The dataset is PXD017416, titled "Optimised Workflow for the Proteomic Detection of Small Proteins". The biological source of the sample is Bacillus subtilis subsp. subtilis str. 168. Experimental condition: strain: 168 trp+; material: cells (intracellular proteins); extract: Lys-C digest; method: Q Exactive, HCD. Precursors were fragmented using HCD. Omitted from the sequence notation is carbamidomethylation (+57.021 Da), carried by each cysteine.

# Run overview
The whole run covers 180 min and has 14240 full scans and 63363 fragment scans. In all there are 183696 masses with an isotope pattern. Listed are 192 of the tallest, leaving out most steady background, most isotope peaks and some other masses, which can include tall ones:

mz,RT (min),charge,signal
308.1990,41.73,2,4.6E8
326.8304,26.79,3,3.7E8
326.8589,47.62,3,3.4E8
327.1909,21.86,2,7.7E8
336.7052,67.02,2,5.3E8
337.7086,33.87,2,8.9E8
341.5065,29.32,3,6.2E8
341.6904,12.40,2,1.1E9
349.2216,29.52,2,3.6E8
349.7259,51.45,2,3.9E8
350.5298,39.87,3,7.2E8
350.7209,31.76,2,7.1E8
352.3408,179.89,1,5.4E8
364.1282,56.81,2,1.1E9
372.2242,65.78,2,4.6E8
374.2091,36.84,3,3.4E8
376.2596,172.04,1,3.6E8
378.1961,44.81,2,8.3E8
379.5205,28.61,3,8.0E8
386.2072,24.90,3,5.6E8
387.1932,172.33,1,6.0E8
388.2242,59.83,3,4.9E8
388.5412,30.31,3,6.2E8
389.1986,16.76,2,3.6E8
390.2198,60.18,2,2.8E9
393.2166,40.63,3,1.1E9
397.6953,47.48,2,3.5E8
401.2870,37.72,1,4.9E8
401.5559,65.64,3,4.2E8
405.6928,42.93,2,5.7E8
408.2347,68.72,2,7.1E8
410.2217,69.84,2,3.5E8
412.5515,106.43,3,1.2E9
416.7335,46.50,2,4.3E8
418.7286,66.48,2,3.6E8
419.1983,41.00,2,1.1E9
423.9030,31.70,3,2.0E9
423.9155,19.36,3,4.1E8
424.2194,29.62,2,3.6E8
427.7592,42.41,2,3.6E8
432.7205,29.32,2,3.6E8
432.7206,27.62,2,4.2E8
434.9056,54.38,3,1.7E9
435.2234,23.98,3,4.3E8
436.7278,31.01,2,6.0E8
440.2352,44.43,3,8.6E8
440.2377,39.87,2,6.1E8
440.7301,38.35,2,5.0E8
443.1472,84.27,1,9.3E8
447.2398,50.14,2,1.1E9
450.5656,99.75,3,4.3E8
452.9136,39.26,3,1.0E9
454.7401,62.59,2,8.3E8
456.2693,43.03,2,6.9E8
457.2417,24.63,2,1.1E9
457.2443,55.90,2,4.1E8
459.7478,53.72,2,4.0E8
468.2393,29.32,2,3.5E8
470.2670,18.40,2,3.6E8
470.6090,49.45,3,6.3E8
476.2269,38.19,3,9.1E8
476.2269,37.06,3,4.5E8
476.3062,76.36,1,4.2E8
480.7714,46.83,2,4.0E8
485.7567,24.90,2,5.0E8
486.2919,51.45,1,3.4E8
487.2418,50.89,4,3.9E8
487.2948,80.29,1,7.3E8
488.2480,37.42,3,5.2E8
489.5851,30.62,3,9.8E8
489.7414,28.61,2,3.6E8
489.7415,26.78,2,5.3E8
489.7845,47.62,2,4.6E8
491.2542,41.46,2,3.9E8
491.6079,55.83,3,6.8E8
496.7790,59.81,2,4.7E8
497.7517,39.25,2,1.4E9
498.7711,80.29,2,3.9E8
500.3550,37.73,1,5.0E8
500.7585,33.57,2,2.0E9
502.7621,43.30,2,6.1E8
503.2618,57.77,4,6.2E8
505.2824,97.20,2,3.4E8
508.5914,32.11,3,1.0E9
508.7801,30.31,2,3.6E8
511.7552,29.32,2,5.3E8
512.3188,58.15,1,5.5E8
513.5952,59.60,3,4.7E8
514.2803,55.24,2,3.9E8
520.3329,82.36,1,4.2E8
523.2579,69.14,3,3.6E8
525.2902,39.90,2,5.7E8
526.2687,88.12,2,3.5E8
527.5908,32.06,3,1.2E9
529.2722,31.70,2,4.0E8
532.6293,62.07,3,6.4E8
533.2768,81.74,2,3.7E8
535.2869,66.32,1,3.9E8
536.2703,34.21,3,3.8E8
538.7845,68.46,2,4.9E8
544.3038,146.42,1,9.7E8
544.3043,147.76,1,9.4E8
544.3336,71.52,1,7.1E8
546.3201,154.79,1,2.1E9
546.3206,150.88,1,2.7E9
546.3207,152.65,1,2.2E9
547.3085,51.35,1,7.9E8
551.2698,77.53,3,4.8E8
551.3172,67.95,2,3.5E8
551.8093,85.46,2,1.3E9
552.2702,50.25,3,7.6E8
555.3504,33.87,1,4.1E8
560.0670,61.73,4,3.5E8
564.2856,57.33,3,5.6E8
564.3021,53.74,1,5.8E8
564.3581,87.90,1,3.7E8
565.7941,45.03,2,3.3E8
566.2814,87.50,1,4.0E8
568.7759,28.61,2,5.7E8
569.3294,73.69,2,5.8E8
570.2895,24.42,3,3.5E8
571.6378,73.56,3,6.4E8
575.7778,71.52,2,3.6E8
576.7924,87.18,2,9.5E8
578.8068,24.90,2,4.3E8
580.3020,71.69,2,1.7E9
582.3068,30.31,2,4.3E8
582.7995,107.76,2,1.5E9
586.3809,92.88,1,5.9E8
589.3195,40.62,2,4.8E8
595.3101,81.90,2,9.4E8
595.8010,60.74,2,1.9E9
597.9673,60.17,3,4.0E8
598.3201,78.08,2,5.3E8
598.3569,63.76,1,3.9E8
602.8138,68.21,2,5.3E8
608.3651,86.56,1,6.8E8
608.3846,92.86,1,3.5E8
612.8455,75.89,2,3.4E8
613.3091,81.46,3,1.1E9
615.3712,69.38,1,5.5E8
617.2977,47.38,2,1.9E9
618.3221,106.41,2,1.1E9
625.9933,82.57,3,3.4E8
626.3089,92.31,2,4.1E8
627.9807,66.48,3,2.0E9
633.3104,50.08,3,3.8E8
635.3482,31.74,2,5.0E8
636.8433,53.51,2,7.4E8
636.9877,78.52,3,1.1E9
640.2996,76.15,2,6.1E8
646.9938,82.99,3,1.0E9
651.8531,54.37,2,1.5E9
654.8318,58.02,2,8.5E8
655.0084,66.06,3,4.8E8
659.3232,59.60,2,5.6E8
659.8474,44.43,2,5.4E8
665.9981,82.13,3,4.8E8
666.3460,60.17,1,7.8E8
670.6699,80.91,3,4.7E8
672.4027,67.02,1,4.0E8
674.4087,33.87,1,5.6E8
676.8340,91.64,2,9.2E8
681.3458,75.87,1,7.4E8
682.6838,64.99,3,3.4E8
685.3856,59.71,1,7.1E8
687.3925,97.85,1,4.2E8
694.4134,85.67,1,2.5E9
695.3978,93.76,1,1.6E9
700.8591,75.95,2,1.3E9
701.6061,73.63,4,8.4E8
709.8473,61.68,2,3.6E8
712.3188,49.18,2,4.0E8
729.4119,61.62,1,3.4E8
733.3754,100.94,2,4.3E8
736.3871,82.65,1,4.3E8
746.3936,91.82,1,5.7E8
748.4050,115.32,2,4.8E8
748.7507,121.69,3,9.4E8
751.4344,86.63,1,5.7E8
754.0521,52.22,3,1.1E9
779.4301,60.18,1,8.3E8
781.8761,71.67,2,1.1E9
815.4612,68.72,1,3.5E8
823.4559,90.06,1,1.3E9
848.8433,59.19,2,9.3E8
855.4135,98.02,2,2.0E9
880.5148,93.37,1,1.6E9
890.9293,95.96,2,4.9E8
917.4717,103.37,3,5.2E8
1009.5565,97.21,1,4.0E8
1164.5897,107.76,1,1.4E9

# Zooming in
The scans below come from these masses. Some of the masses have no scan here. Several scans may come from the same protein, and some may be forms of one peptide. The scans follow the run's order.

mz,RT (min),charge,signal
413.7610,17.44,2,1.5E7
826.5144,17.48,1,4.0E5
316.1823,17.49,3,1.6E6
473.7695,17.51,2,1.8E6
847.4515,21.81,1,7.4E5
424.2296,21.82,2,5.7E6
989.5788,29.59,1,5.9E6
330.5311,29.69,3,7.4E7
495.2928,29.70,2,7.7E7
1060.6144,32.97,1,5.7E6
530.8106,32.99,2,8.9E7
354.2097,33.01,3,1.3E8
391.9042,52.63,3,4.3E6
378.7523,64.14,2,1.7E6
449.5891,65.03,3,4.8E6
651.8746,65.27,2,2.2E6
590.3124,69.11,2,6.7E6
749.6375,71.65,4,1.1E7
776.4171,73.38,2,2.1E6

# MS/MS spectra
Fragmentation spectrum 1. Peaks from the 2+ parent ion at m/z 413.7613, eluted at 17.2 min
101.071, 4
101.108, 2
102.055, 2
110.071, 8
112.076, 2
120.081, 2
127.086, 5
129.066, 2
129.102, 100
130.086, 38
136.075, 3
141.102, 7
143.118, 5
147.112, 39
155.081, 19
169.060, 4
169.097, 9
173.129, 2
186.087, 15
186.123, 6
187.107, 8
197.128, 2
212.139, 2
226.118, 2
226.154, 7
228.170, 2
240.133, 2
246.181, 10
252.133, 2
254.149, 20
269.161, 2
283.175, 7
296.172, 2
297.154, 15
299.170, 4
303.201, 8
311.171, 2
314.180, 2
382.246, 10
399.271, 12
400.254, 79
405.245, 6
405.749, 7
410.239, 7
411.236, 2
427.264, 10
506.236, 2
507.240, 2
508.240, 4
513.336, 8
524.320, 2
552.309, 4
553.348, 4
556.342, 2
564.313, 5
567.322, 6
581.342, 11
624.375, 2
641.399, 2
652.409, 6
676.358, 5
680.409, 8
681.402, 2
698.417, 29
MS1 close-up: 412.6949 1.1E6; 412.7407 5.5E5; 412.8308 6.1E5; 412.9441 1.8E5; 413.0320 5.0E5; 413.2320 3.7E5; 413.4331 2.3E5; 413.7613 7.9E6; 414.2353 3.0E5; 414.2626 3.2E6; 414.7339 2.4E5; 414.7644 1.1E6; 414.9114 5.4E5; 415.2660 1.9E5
Interpretation: KGQIPGVK
Probability: 0.99
Lower-ranked matches: none found
From: Small ribosomal subunit protein uS14B (rpsN1, P12878) (or a close relative)
Annotation:
  101.071 immonium Q
  101.108 a1
  127.086 internal PG-CO
  129.102 y1-H2O
  130.086 y1-NH3
  147.112 y1
  155.081 internal PG
  169.097 b2-NH3
  186.087 internal GQ
  186.123 b2
  228.170 y2-H2O
  246.181 y2
  254.149 b5-NH3++
  296.172 b3-H2O
  297.154 b3-NH3
  299.170 internal GQI
  303.201 y3
  314.180 b3
  382.246 y4-H2O
  399.271 a4
  400.254 y4
  405.245 prec-NH3++
  410.239 b4-NH3
  427.264 b4
  513.336 y5
  524.320 b5
  553.348 a6
  564.313 b6-NH3
  581.342 b6
  624.375 y6-NH3
  641.399 y6
  652.409 a7
  680.409 b7
  681.402 y7-NH3
  698.417 y7

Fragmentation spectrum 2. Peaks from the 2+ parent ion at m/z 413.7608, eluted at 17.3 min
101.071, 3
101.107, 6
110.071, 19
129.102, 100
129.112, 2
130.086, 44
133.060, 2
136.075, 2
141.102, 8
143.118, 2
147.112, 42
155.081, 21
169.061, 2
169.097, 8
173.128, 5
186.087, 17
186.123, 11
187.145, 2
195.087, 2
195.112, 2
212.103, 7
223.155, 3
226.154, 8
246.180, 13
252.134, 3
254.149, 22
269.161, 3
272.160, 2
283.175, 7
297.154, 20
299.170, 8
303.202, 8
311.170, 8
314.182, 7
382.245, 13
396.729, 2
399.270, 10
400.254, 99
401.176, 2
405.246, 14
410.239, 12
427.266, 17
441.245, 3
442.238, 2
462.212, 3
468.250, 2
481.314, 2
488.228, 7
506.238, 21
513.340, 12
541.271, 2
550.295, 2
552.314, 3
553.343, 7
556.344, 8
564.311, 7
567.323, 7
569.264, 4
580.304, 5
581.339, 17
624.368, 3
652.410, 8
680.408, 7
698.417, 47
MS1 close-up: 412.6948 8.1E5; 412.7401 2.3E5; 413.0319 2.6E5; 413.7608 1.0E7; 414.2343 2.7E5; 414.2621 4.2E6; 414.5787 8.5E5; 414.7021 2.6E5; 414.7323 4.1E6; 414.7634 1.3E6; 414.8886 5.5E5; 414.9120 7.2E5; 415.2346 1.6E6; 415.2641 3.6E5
The same precursor as scan 1 and at about the same time. Shared peaks include that scan's b6, b7, y1, y2, y3, y4, y5 and y7.
Interpretation: KGQIPGVK
Probability: 0.99
Lower-ranked matches: none found
From: Small ribosomal subunit protein uS14B (rpsN1, P12878) (or a close relative)
Annotation:
  101.071 immonium Q
  101.107 a1
  129.102 y1-H2O
  130.086 y1-NH3
  147.112 y1
  155.081 internal PG
  169.097 b2-NH3
  186.087 internal GQ
  186.123 b2
  246.180 y2
  254.149 b5-NH3++
  297.154 b3-NH3
  299.170 internal GQI
  303.202 y3
  314.182 b3
  382.245 y4-H2O
  399.270 a4
  400.254 y4
  405.246 prec-NH3++
  410.239 b4-NH3
  427.266 b4
  513.340 y5
  553.343 a6
  564.311 b6-NH3
  581.339 b6
  624.368 y6-NH3
  652.410 a7
  680.408 b7
  698.417 y7

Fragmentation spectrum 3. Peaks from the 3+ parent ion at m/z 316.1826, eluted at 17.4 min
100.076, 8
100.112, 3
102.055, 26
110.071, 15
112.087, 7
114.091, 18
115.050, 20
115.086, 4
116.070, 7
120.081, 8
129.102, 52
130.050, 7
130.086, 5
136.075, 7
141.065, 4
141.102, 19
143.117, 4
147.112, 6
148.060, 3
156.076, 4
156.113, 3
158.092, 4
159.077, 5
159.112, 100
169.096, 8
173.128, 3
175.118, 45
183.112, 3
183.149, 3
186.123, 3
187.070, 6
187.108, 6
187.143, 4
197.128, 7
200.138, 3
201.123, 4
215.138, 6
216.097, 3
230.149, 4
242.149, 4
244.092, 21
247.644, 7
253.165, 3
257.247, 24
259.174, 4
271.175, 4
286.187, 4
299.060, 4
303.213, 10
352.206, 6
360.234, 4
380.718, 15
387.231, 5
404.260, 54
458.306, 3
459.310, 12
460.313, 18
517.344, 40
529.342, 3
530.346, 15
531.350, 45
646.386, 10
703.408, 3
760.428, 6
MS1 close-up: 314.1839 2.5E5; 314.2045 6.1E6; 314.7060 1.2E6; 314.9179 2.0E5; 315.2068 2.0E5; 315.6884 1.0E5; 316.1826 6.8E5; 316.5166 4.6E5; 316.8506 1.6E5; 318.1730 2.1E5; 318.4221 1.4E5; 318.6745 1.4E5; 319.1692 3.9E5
Interpretation: SVGGEITKR
Probability: 0.99
Lower-ranked matches: none found
From: Small, acid-soluble spore protein A (sspA, P04831) (or a close relative)
Annotation:
  102.055 immonium E
  112.087 immonium R-NH3
  115.050 internal GG
  158.092 y1-NH3
  159.077 internal GE-CO
  159.112 a2
  169.096 b2-H2O
  175.118 y1
  187.070 internal GE
  187.108 b2
  187.143 internal IT-CO
  197.128 internal IT-H2O
  215.138 internal IT
  230.149 internal TK
  244.092 internal GGE
  259.174 y4++
  286.187 y2-NH3
  303.213 y2
  352.206 y6++
  380.718 y7++
  387.231 y3-NH3
  404.260 y3
  517.344 y4
  646.386 y5
  703.408 y6
  760.428 y7

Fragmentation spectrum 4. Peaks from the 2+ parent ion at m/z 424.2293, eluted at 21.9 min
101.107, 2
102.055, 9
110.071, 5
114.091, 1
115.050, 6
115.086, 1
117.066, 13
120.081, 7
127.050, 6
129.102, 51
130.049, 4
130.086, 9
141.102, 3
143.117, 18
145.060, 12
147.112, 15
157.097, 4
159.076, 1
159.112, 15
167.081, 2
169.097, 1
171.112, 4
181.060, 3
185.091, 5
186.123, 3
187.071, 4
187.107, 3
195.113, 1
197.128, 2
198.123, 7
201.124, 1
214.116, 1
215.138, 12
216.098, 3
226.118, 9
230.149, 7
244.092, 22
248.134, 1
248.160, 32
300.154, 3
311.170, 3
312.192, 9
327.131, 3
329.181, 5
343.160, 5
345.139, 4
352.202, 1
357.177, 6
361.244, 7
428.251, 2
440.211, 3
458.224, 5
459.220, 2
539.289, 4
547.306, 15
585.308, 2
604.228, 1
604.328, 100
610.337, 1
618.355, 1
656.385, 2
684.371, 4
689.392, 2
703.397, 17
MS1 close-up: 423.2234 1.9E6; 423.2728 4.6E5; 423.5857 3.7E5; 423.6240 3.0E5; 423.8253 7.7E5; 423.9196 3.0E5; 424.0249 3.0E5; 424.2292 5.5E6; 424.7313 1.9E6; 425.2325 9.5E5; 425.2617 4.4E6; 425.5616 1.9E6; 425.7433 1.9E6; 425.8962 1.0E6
Interpretation: GSVGGEITK
Probability: 0.99
Lower-ranked matches: none found
From: Small, acid-soluble spore protein A (sspA, P04831) (or a close relative)
Annotation:
  101.107 immonium K
  102.055 immonium E
  115.050 internal GG
  117.066 a2
  127.050 b2-H2O
  129.102 y1-H2O
  130.086 y1-NH3
  145.060 b2
  147.112 y1
  157.097 internal VG
  159.076 internal GE-CO
  159.112 internal SV-CO
  169.097 internal SV-H2O
  187.071 internal GE
  187.107 internal SV
  197.128 internal IT-H2O
  214.116 internal VGG
  215.138 internal IT
  226.118 b3-H2O
  230.149 y2-H2O
  244.092 internal GGE
  248.160 y2
  300.154 internal GEI
  343.160 internal VGGE
  352.202 y7++
  357.177 internal GGEI
  361.244 y3
  547.306 y5
  604.328 y6
  703.397 y7

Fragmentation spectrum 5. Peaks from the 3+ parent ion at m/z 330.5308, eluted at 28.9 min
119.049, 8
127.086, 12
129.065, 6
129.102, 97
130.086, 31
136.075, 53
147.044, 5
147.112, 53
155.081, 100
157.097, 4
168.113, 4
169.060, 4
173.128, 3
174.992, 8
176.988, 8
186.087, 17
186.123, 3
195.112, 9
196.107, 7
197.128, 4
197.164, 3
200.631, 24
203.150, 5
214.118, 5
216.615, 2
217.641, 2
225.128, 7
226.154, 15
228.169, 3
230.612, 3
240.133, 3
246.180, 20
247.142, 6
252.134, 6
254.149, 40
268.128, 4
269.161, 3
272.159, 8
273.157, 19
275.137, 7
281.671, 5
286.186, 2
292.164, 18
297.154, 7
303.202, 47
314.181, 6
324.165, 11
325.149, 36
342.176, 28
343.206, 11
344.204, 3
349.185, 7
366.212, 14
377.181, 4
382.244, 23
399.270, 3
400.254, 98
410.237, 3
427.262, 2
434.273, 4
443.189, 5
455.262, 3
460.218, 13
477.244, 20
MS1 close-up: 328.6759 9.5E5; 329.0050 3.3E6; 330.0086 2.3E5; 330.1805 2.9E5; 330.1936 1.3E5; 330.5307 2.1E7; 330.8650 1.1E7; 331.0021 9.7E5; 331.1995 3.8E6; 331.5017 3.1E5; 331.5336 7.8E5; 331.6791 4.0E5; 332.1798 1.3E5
Against scan 1, the neutral mass is about 163.06 Da heavier. Recurring here: that scan's y1, y2, y3 and y4. Shifted by that mass: scan 1's b2 to 349.185 (b3 here), b3 to 477.244 (b4 here).
Interpretation: YKGQIPGVK
Probability: 0.99
Lower-ranked matches: none found
From: Small ribosomal subunit protein uS14B (rpsN1, P12878)
Annotation:
  129.102 y1-H2O
  130.086 y1-NH3
  136.075 immonium Y
  147.112 y1
  200.631 y4++
  228.169 y2-H2O
  230.612 b4-NH3++
  246.180 y2
  254.149 internal PGV
  275.137 b2-NH3
  292.164 b2
  303.202 y3
  314.181 internal KGQ
  349.185 b3
  382.244 y4-H2O
  400.254 y4
  427.262 internal KGQI
  460.218 b4-NH3
  477.244 b4

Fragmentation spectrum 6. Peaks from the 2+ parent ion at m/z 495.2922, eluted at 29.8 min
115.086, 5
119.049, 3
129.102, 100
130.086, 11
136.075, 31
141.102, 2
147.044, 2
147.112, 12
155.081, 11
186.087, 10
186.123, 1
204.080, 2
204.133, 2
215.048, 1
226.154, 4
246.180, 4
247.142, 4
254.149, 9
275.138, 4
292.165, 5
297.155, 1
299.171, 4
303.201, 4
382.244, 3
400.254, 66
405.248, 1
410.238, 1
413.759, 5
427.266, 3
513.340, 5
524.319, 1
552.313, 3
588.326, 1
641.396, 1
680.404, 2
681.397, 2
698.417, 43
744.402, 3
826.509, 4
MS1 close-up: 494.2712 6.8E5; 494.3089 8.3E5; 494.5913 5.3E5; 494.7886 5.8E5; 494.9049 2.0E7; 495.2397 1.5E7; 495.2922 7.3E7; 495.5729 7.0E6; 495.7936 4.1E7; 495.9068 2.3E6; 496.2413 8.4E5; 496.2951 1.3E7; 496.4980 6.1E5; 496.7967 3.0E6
The same neutral mass as scan 5, in a different charge state. Recurring here: scan 5's b2, y1, y2, y3 and y4.
Interpretation: YKGQIPGVK
Probability: 0.99
Lower-ranked matches: none found
From: Small ribosomal subunit protein uS14B (rpsN1, P12878)
Annotation:
  129.102 y1-H2O
  130.086 y1-NH3
  136.075 immonium Y
  147.112 y1
  155.081 internal PG
  186.087 internal GQ
  186.123 internal KG
  246.180 y2
  254.149 internal PGV
  275.138 b2-NH3
  292.165 b2
  299.171 internal GQI
  303.201 y3
  382.244 y4-H2O
  400.254 y4
  405.248 y8-NH3++
  413.759 y8++
  427.266 internal KGQI
  513.340 y5
  641.396 y6
  681.397 y7-NH3
  698.417 y7
  744.402 b7
  826.509 y8

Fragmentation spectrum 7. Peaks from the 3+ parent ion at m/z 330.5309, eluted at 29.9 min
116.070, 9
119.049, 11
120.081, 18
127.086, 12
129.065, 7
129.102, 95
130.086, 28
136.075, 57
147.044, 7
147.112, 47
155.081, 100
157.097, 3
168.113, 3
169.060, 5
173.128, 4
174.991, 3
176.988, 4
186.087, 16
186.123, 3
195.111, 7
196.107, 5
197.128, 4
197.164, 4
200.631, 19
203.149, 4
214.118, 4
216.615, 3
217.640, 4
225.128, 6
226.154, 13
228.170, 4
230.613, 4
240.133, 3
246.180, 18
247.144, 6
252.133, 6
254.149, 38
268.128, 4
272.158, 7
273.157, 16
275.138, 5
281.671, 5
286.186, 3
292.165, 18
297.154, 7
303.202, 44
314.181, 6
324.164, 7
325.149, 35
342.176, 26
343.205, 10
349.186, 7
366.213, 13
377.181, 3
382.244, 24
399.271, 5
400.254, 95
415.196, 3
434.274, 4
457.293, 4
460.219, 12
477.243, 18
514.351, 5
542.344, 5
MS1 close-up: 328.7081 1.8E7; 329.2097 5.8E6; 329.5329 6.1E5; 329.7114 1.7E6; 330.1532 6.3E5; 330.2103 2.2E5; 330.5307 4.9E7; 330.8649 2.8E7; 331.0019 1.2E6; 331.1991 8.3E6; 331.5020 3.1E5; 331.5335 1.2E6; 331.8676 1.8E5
Same precursor as scan 5. Recurring here: that scan's b2, b3, b4, y1, y2, y3, y4 and y4++.
Interpretation: YKGQIPGVK
Probability: 0.99
Lower-ranked matches: none found
From: Small ribosomal subunit protein uS14B (rpsN1, P12878)
Annotation:
  129.102 y1-H2O
  130.086 y1-NH3
  136.075 immonium Y
  147.112 y1
  200.631 y4++
  228.170 y2-H2O
  230.613 b4-NH3++
  246.180 y2
  254.149 internal PGV
  275.138 b2-NH3
  292.165 b2
  303.202 y3
  314.181 internal KGQ
  349.186 b3
  382.244 y4-H2O
  400.254 y4
  460.219 b4-NH3
  477.243 b4

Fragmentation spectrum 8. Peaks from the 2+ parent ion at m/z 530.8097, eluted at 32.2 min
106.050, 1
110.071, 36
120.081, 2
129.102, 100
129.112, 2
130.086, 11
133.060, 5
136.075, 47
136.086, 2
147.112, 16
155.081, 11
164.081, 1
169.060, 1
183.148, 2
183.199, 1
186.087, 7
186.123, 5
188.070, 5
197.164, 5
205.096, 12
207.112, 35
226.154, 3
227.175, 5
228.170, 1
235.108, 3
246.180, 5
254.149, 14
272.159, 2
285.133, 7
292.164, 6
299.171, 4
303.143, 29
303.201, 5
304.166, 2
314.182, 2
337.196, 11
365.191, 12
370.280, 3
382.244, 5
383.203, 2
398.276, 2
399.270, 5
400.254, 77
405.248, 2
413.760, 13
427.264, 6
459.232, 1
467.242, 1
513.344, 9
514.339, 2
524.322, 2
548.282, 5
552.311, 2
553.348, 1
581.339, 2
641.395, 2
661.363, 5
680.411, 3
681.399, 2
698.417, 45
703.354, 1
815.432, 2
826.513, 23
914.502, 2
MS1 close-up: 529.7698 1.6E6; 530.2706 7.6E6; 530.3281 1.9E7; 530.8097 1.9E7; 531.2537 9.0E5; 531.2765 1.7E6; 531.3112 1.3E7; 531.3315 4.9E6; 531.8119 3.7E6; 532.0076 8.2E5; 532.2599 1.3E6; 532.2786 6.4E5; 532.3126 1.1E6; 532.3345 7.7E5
Against scan 7, this peptide measures about 71.03 Da heavier. The peaks in common include that scan's y1, y2, y3 and y4. Moved by the same mass: scan 7's b4 to 548.282 (b5 here).
Interpretation: AYKGQIPGVK
Probability: 0.99
Lower-ranked matches: none found
From: Small ribosomal subunit protein uS14B (rpsN1, P12878)
Annotation:
  129.102 y1-H2O
  130.086 y1-NH3
  136.075 immonium Y
  147.112 y1
  155.081 internal PG
  186.087 internal GQ
  186.123 internal KG
  207.112 a2
  228.170 y2-H2O
  235.108 b2
  246.180 y2
  254.149 internal PGV
  292.164 internal YK
  299.171 internal GQI
  303.201 y3
  314.182 internal KGQ
  382.244 y4-H2O
  400.254 y4
  405.248 y8-NH3++
  413.760 y8++
  427.264 internal KGQI
  513.344 y5
  548.282 b5
  641.395 y6
  661.363 b6
  681.399 y7-NH3
  698.417 y7
  815.432 b8
  826.513 y8
  914.502 b9

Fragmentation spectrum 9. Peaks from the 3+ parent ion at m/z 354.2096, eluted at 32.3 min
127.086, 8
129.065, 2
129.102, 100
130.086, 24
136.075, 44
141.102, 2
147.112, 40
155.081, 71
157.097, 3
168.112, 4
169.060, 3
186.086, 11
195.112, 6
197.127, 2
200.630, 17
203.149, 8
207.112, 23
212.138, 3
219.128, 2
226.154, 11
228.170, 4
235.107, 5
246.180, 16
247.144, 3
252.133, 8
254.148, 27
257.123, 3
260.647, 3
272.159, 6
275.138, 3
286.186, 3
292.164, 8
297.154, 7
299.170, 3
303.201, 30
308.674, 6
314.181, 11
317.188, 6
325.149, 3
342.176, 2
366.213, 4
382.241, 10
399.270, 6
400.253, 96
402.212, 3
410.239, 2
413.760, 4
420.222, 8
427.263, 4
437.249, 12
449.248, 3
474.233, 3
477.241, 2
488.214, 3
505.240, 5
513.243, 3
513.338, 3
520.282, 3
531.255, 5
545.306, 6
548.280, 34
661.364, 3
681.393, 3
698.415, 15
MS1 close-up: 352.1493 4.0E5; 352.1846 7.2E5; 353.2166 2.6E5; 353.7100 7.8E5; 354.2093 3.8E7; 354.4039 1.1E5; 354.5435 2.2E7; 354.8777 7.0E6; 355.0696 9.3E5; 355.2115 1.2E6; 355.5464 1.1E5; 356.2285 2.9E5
The same neutral mass as scan 8, at another charge and at about the same time. Shared peaks include scan 8's b6, y1, y2, y3, y4, y5, y7 and y8++.
Interpretation: AYKGQIPGVK
Probability: 0.99
Lower-ranked matches: none found
From: Small ribosomal subunit protein uS14B (rpsN1, P12878)
Annotation:
  127.086 internal PG-CO
  129.102 y1-H2O
  130.086 y1-NH3
  136.075 immonium Y
  147.112 y1
  155.081 internal PG
  157.097 internal GV
  186.086 internal GQ
  200.630 y4++
  207.112 a2
  228.170 y2-H2O
  235.107 b2
  246.180 y2
  254.148 internal PGV
  292.164 internal YK
  299.170 internal GQI
  303.201 y3
  314.181 internal KGQ
  382.241 y4-H2O
  400.253 y4
  402.212 b4-H2O
  413.760 y8++
  420.222 b4
  427.263 internal KGQI
  449.248 b9-NH3++
  477.241 internal YKGQ
  513.338 y5
  520.282 a5
  531.255 b5-NH3
  548.280 b5
  661.364 b6
  681.393 y7-NH3
  698.415 y7

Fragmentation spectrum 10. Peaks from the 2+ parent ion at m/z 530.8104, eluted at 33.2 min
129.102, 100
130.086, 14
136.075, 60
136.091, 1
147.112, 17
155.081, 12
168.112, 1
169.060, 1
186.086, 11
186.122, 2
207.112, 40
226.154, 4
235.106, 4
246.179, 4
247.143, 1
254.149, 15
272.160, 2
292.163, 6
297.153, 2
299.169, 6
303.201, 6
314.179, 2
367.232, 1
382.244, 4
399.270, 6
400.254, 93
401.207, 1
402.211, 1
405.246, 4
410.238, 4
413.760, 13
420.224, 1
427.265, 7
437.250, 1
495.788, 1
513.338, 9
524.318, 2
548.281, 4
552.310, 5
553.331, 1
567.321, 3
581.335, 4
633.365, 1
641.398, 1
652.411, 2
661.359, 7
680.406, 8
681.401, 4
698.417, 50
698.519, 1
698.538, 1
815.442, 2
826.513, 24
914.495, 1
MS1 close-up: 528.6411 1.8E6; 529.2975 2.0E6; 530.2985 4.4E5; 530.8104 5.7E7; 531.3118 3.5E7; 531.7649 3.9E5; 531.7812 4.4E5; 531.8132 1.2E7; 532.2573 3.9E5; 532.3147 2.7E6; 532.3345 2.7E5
The same neutral mass as scan 9, in a different charge state. Recurring here: that scan's b6, y1, y2, y3, y4, y5, y7 and y8++.
Interpretation: AYKGQIPGVK
Probability: 0.99
Lower-ranked matches: none found
From: Small ribosomal subunit protein uS14B (rpsN1, P12878)
Annotation:
  129.102 y1-H2O
  130.086 y1-NH3
  136.075 immonium Y
  147.112 y1
  155.081 internal PG
  186.086 internal GQ
  186.122 internal KG
  207.112 a2
  235.106 b2
  246.179 y2
  254.149 internal PGV
  292.163 internal YK
  299.169 internal GQI
  303.201 y3
  314.179 internal KGQ
  367.232 internal IPGV
  382.244 y4-H2O
  400.254 y4
  402.211 b4-H2O
  405.246 y8-NH3++
  413.760 y8++
  420.224 b4
  427.265 internal KGQI
  513.338 y5
  548.281 b5
  633.365 a6
  641.398 y6
  661.359 b6
  698.417 y7
  815.442 b8
  826.513 y8

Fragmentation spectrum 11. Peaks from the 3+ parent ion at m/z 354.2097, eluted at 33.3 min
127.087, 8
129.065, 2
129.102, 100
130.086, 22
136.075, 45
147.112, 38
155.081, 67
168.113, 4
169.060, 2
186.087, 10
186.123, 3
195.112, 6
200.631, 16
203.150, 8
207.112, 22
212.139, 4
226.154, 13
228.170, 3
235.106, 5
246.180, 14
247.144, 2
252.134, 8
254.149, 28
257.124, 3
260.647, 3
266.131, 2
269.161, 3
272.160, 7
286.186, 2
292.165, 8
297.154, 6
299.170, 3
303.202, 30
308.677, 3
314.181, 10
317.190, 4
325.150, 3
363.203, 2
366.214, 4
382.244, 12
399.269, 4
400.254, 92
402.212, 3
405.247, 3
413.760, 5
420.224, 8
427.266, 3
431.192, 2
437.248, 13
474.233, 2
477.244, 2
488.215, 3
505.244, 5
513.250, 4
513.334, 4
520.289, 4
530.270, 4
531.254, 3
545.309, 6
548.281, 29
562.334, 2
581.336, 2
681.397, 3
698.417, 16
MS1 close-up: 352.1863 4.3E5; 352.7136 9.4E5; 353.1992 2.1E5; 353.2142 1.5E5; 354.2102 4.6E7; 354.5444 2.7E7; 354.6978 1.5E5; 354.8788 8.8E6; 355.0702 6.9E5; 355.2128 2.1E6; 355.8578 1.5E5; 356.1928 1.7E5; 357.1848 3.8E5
Same precursor as scan 9. The peaks in common include that scan's y1, y2, y3, y4, y4++, y5, y7 and y8++.
Interpretation: AYKGQIPGVK
Probability: 0.99
Lower-ranked matches: none found
From: Small ribosomal subunit protein uS14B (rpsN1, P12878)
Annotation:
  127.087 internal PG-CO
  129.102 y1-H2O
  130.086 y1-NH3
  136.075 immonium Y
  147.112 y1
  155.081 internal PG
  186.087 internal GQ
  186.123 internal KG
  200.631 y4++
  207.112 a2
  228.170 y2-H2O
  235.106 b2
  246.180 y2
  254.149 internal PGV
  266.131 b5-NH3++
  292.165 internal YK
  299.170 internal GQI
  303.202 y3
  314.181 internal KGQ
  363.203 b3
  382.244 y4-H2O
  400.254 y4
  402.212 b4-H2O
  405.247 y8-NH3++
  413.760 y8++
  420.224 b4
  427.266 internal KGQI
  477.244 internal YKGQ
  513.334 y5
  520.289 a5
  530.270 b5-H2O
  531.254 b5-NH3
  548.281 b5
  681.397 y7-NH3
  698.417 y7

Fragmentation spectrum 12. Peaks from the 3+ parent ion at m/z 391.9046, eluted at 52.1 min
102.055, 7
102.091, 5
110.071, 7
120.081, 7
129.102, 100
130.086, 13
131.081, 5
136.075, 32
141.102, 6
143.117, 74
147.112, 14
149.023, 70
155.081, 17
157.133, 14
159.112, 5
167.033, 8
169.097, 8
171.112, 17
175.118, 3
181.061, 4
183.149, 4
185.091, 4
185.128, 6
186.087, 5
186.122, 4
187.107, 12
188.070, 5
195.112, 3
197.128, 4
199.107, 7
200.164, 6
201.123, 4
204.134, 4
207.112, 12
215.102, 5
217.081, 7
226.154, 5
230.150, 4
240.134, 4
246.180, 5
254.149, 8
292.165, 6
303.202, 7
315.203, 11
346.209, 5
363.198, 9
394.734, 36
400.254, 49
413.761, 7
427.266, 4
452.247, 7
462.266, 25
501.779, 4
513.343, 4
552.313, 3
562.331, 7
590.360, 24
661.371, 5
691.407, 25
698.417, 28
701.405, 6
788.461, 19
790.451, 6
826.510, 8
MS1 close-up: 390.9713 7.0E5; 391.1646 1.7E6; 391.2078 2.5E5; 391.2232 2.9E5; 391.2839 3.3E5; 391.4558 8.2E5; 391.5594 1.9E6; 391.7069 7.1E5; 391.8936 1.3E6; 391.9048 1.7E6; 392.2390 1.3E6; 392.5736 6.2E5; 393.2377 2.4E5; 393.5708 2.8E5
Compared with scan 11, the neutral mass is about 113.08 Da heavier. The peaks in common include scan 11's y1, y2, y3, y4, y5, y7 and y8++. Shifted by that mass: scan 11's b5 to 661.371 (b6 here).
Interpretation: LAYKGQIPGVK
Probability: 0.99
Lower-ranked matches: none found
From: Small ribosomal subunit protein uS14B (rpsN1, P12878)
Annotation:
  129.102 y1-H2O
  130.086 y1-NH3
  136.075 immonium Y
  147.112 y1
  157.133 a2
  185.128 b2
  246.180 y2
  254.149 internal PGV
  303.202 y3
  400.254 y4
  413.761 y8++
  427.266 internal KGQI
  513.343 y5
  661.371 b6
  698.417 y7
  826.510 y8

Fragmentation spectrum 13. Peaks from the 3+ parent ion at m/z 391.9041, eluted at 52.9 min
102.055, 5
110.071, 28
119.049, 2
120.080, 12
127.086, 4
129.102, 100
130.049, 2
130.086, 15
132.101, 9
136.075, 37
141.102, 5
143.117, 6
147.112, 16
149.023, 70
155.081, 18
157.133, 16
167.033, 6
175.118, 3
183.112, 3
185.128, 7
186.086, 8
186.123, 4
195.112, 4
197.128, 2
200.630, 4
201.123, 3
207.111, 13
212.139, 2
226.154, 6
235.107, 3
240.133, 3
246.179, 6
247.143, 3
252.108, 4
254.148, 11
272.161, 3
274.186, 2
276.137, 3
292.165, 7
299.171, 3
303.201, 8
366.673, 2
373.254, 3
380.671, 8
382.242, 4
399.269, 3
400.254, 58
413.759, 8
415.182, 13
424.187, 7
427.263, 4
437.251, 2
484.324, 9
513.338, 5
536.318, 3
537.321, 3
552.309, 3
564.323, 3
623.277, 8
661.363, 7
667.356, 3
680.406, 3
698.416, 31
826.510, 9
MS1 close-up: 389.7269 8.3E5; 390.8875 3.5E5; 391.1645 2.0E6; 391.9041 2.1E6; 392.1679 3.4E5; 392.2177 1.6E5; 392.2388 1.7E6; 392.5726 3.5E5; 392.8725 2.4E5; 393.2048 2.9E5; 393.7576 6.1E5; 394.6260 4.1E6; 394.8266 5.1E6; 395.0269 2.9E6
Same precursor as scan 12. Shared peaks include that scan's y1, y2, y3, y4, y5, y7, y8 and y8++.
Interpretation: LAYKGQIPGVK
Probability: 0.99
Lower-ranked matches: none found
From: Small ribosomal subunit protein uS14B (rpsN1, P12878)
Annotation:
  129.102 y1-H2O
  130.086 y1-NH3
  136.075 immonium Y
  147.112 y1
  157.133 a2
  185.128 b2
  200.630 y4++
  246.179 y2
  254.148 internal PGV
  299.171 internal GQI
  303.201 y3
  382.242 y4-H2O
  400.254 y4
  413.759 y8++
  427.263 internal KGQI
  513.338 y5
  661.363 b6
  698.416 y7
  826.510 y8

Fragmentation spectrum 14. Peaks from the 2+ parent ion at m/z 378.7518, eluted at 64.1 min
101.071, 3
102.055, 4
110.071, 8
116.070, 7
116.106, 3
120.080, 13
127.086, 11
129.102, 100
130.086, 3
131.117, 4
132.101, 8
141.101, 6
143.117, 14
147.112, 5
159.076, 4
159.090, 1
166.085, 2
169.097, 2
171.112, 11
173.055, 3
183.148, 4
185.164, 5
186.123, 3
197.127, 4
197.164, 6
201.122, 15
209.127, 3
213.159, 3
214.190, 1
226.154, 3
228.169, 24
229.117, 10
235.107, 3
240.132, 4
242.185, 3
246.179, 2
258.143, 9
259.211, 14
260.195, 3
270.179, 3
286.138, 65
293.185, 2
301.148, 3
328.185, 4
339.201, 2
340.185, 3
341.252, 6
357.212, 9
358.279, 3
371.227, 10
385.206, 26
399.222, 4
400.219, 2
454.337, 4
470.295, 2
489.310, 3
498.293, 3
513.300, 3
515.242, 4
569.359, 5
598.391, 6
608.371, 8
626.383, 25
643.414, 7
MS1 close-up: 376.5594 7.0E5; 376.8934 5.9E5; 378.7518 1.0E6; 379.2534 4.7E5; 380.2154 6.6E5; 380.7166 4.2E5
Interpretation: not identified

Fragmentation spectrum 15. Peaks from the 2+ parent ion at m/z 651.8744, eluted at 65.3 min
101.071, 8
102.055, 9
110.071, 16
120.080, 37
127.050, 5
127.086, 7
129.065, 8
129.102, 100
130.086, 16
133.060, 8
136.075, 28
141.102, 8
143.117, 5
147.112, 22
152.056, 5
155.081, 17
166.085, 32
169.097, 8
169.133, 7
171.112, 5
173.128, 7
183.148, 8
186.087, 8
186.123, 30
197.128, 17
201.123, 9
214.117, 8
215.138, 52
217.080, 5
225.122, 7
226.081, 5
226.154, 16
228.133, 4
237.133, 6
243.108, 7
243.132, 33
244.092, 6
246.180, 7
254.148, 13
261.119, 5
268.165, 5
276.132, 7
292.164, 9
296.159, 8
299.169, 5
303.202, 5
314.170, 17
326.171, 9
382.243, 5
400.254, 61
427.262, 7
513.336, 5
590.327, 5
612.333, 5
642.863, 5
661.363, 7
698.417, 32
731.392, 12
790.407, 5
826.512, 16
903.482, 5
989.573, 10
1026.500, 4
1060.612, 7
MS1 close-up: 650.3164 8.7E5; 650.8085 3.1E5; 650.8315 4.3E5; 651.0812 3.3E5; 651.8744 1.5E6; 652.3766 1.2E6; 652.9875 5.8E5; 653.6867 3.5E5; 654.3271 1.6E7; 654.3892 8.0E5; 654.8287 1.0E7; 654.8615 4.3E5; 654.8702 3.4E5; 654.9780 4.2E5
Compared with scan 12, the neutral mass is about 129.04 Da heavier. Shared peaks include scan 12's y1, y2, y3, y4, y5, y7 and y8. Shifted by that mass: that scan's b2 to 314.170 (b3 here), b6 to 790.407 (b7 here).
Interpretation: ELAYKGQIPGVK
Probability: 0.99
Lower-ranked matches: none found
From: Small ribosomal subunit protein uS14B (rpsN1, P12878)
Annotation:
  101.071 immonium Q
  102.055 a1
  127.086 internal PG-CO
  129.102 y1-H2O
  130.086 y1-NH3
  136.075 immonium Y
  147.112 y1
  155.081 internal PG
  186.087 internal GQ
  186.123 internal KG
  215.138 a2
  225.122 b2-H2O
  243.132 b2
  246.180 y2
  254.148 internal PGV
  268.165 internal IPG
  292.164 internal YK
  296.159 b3-H2O
  299.169 internal GQI
  303.202 y3
  314.170 b3
  382.243 y4-H2O
  400.254 y4
  427.262 internal KGQI
  513.336 y5
  642.863 prec-H2O++
  698.417 y7
  790.407 b7
  826.512 y8
  903.482 b8
  989.573 y9
  1060.612 y10

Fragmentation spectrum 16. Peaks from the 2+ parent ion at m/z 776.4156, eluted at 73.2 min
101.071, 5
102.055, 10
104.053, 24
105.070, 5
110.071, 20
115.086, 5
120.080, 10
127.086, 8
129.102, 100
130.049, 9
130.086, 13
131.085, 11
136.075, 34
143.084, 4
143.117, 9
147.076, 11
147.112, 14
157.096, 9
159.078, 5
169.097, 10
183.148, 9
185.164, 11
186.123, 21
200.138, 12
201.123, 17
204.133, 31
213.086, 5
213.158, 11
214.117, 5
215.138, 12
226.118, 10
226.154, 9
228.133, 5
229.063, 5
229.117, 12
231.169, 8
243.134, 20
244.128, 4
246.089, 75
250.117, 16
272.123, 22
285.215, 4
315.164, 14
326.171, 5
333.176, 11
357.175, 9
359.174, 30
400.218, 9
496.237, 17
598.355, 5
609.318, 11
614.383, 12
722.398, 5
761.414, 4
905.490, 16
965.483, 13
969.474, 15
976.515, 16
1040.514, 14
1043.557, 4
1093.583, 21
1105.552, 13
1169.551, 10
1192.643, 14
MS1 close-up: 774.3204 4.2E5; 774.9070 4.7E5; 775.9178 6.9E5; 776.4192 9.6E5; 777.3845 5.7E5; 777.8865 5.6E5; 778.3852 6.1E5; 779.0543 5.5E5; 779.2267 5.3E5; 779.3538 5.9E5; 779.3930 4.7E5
Interpretation: MNIVKNELLYEGK picked at isotope +1
Probability: 0.99
Lower-ranked matches: none found
From: Phosphoribosylaminoimidazole-succinocarboxamide synthase (purC, P12046)
Annotation:
  102.055 immonium E
  104.053 immonium M
  129.102 y1-H2O
  130.086 y1-NH3
  136.075 immonium Y
  147.112 y1
  186.123 y2-H2O
  204.133 y2
  229.063 b2-NH3
  246.089 b2
  315.164 y3-H2O
  333.176 y3
  357.175 internal NEL
  359.174 b3
  496.237 y4
  609.318 y5
  722.398 y6
  965.483 y8
  1093.583 y9
  1192.643 y10

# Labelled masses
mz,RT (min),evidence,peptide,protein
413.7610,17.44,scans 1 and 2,KGQIPGVK,rpsN1 (or a close relative)
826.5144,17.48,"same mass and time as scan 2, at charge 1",KGQIPGVK,rpsN1 (or a close relative)
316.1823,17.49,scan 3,SVGGEITKR,sspA (or a close relative)
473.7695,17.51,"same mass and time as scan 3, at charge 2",SVGGEITKR,sspA (or a close relative)
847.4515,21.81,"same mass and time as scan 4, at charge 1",GSVGGEITK,sspA (or a close relative)
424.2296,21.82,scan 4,GSVGGEITK,sspA (or a close relative)
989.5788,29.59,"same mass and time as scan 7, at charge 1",YKGQIPGVK,rpsN1
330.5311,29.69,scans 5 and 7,YKGQIPGVK,rpsN1
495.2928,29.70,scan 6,YKGQIPGVK,rpsN1
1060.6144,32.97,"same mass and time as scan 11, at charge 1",AYKGQIPGVK,rpsN1
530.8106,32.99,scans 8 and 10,AYKGQIPGVK,rpsN1
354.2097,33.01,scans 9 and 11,AYKGQIPGVK,rpsN1
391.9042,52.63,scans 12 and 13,LAYKGQIPGVK,rpsN1
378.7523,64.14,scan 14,unknown,-
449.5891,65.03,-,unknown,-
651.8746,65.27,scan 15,ELAYKGQIPGVK,rpsN1
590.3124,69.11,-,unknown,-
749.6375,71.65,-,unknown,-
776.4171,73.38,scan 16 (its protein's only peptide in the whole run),MNIVKNELLYEGK picked at isotope +1,purC (rests on one peptide)

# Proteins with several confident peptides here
- Scans 1, 2, 5, 6, 7, 8, 9, 10, 11, 12, 13 and 15: 5 peptides of Small ribosomal subunit protein uS14B (rpsN1, P12878). These scans cover residues 46-57 of its 61 residues. 1 of the peptides could also come from a close relative.
- Scans 3 and 4: 2 peptides of Small, acid-soluble spore protein A (sspA, P04831). These scans cover residues 46-55 of its 69 residues. Each could also come from a close relative.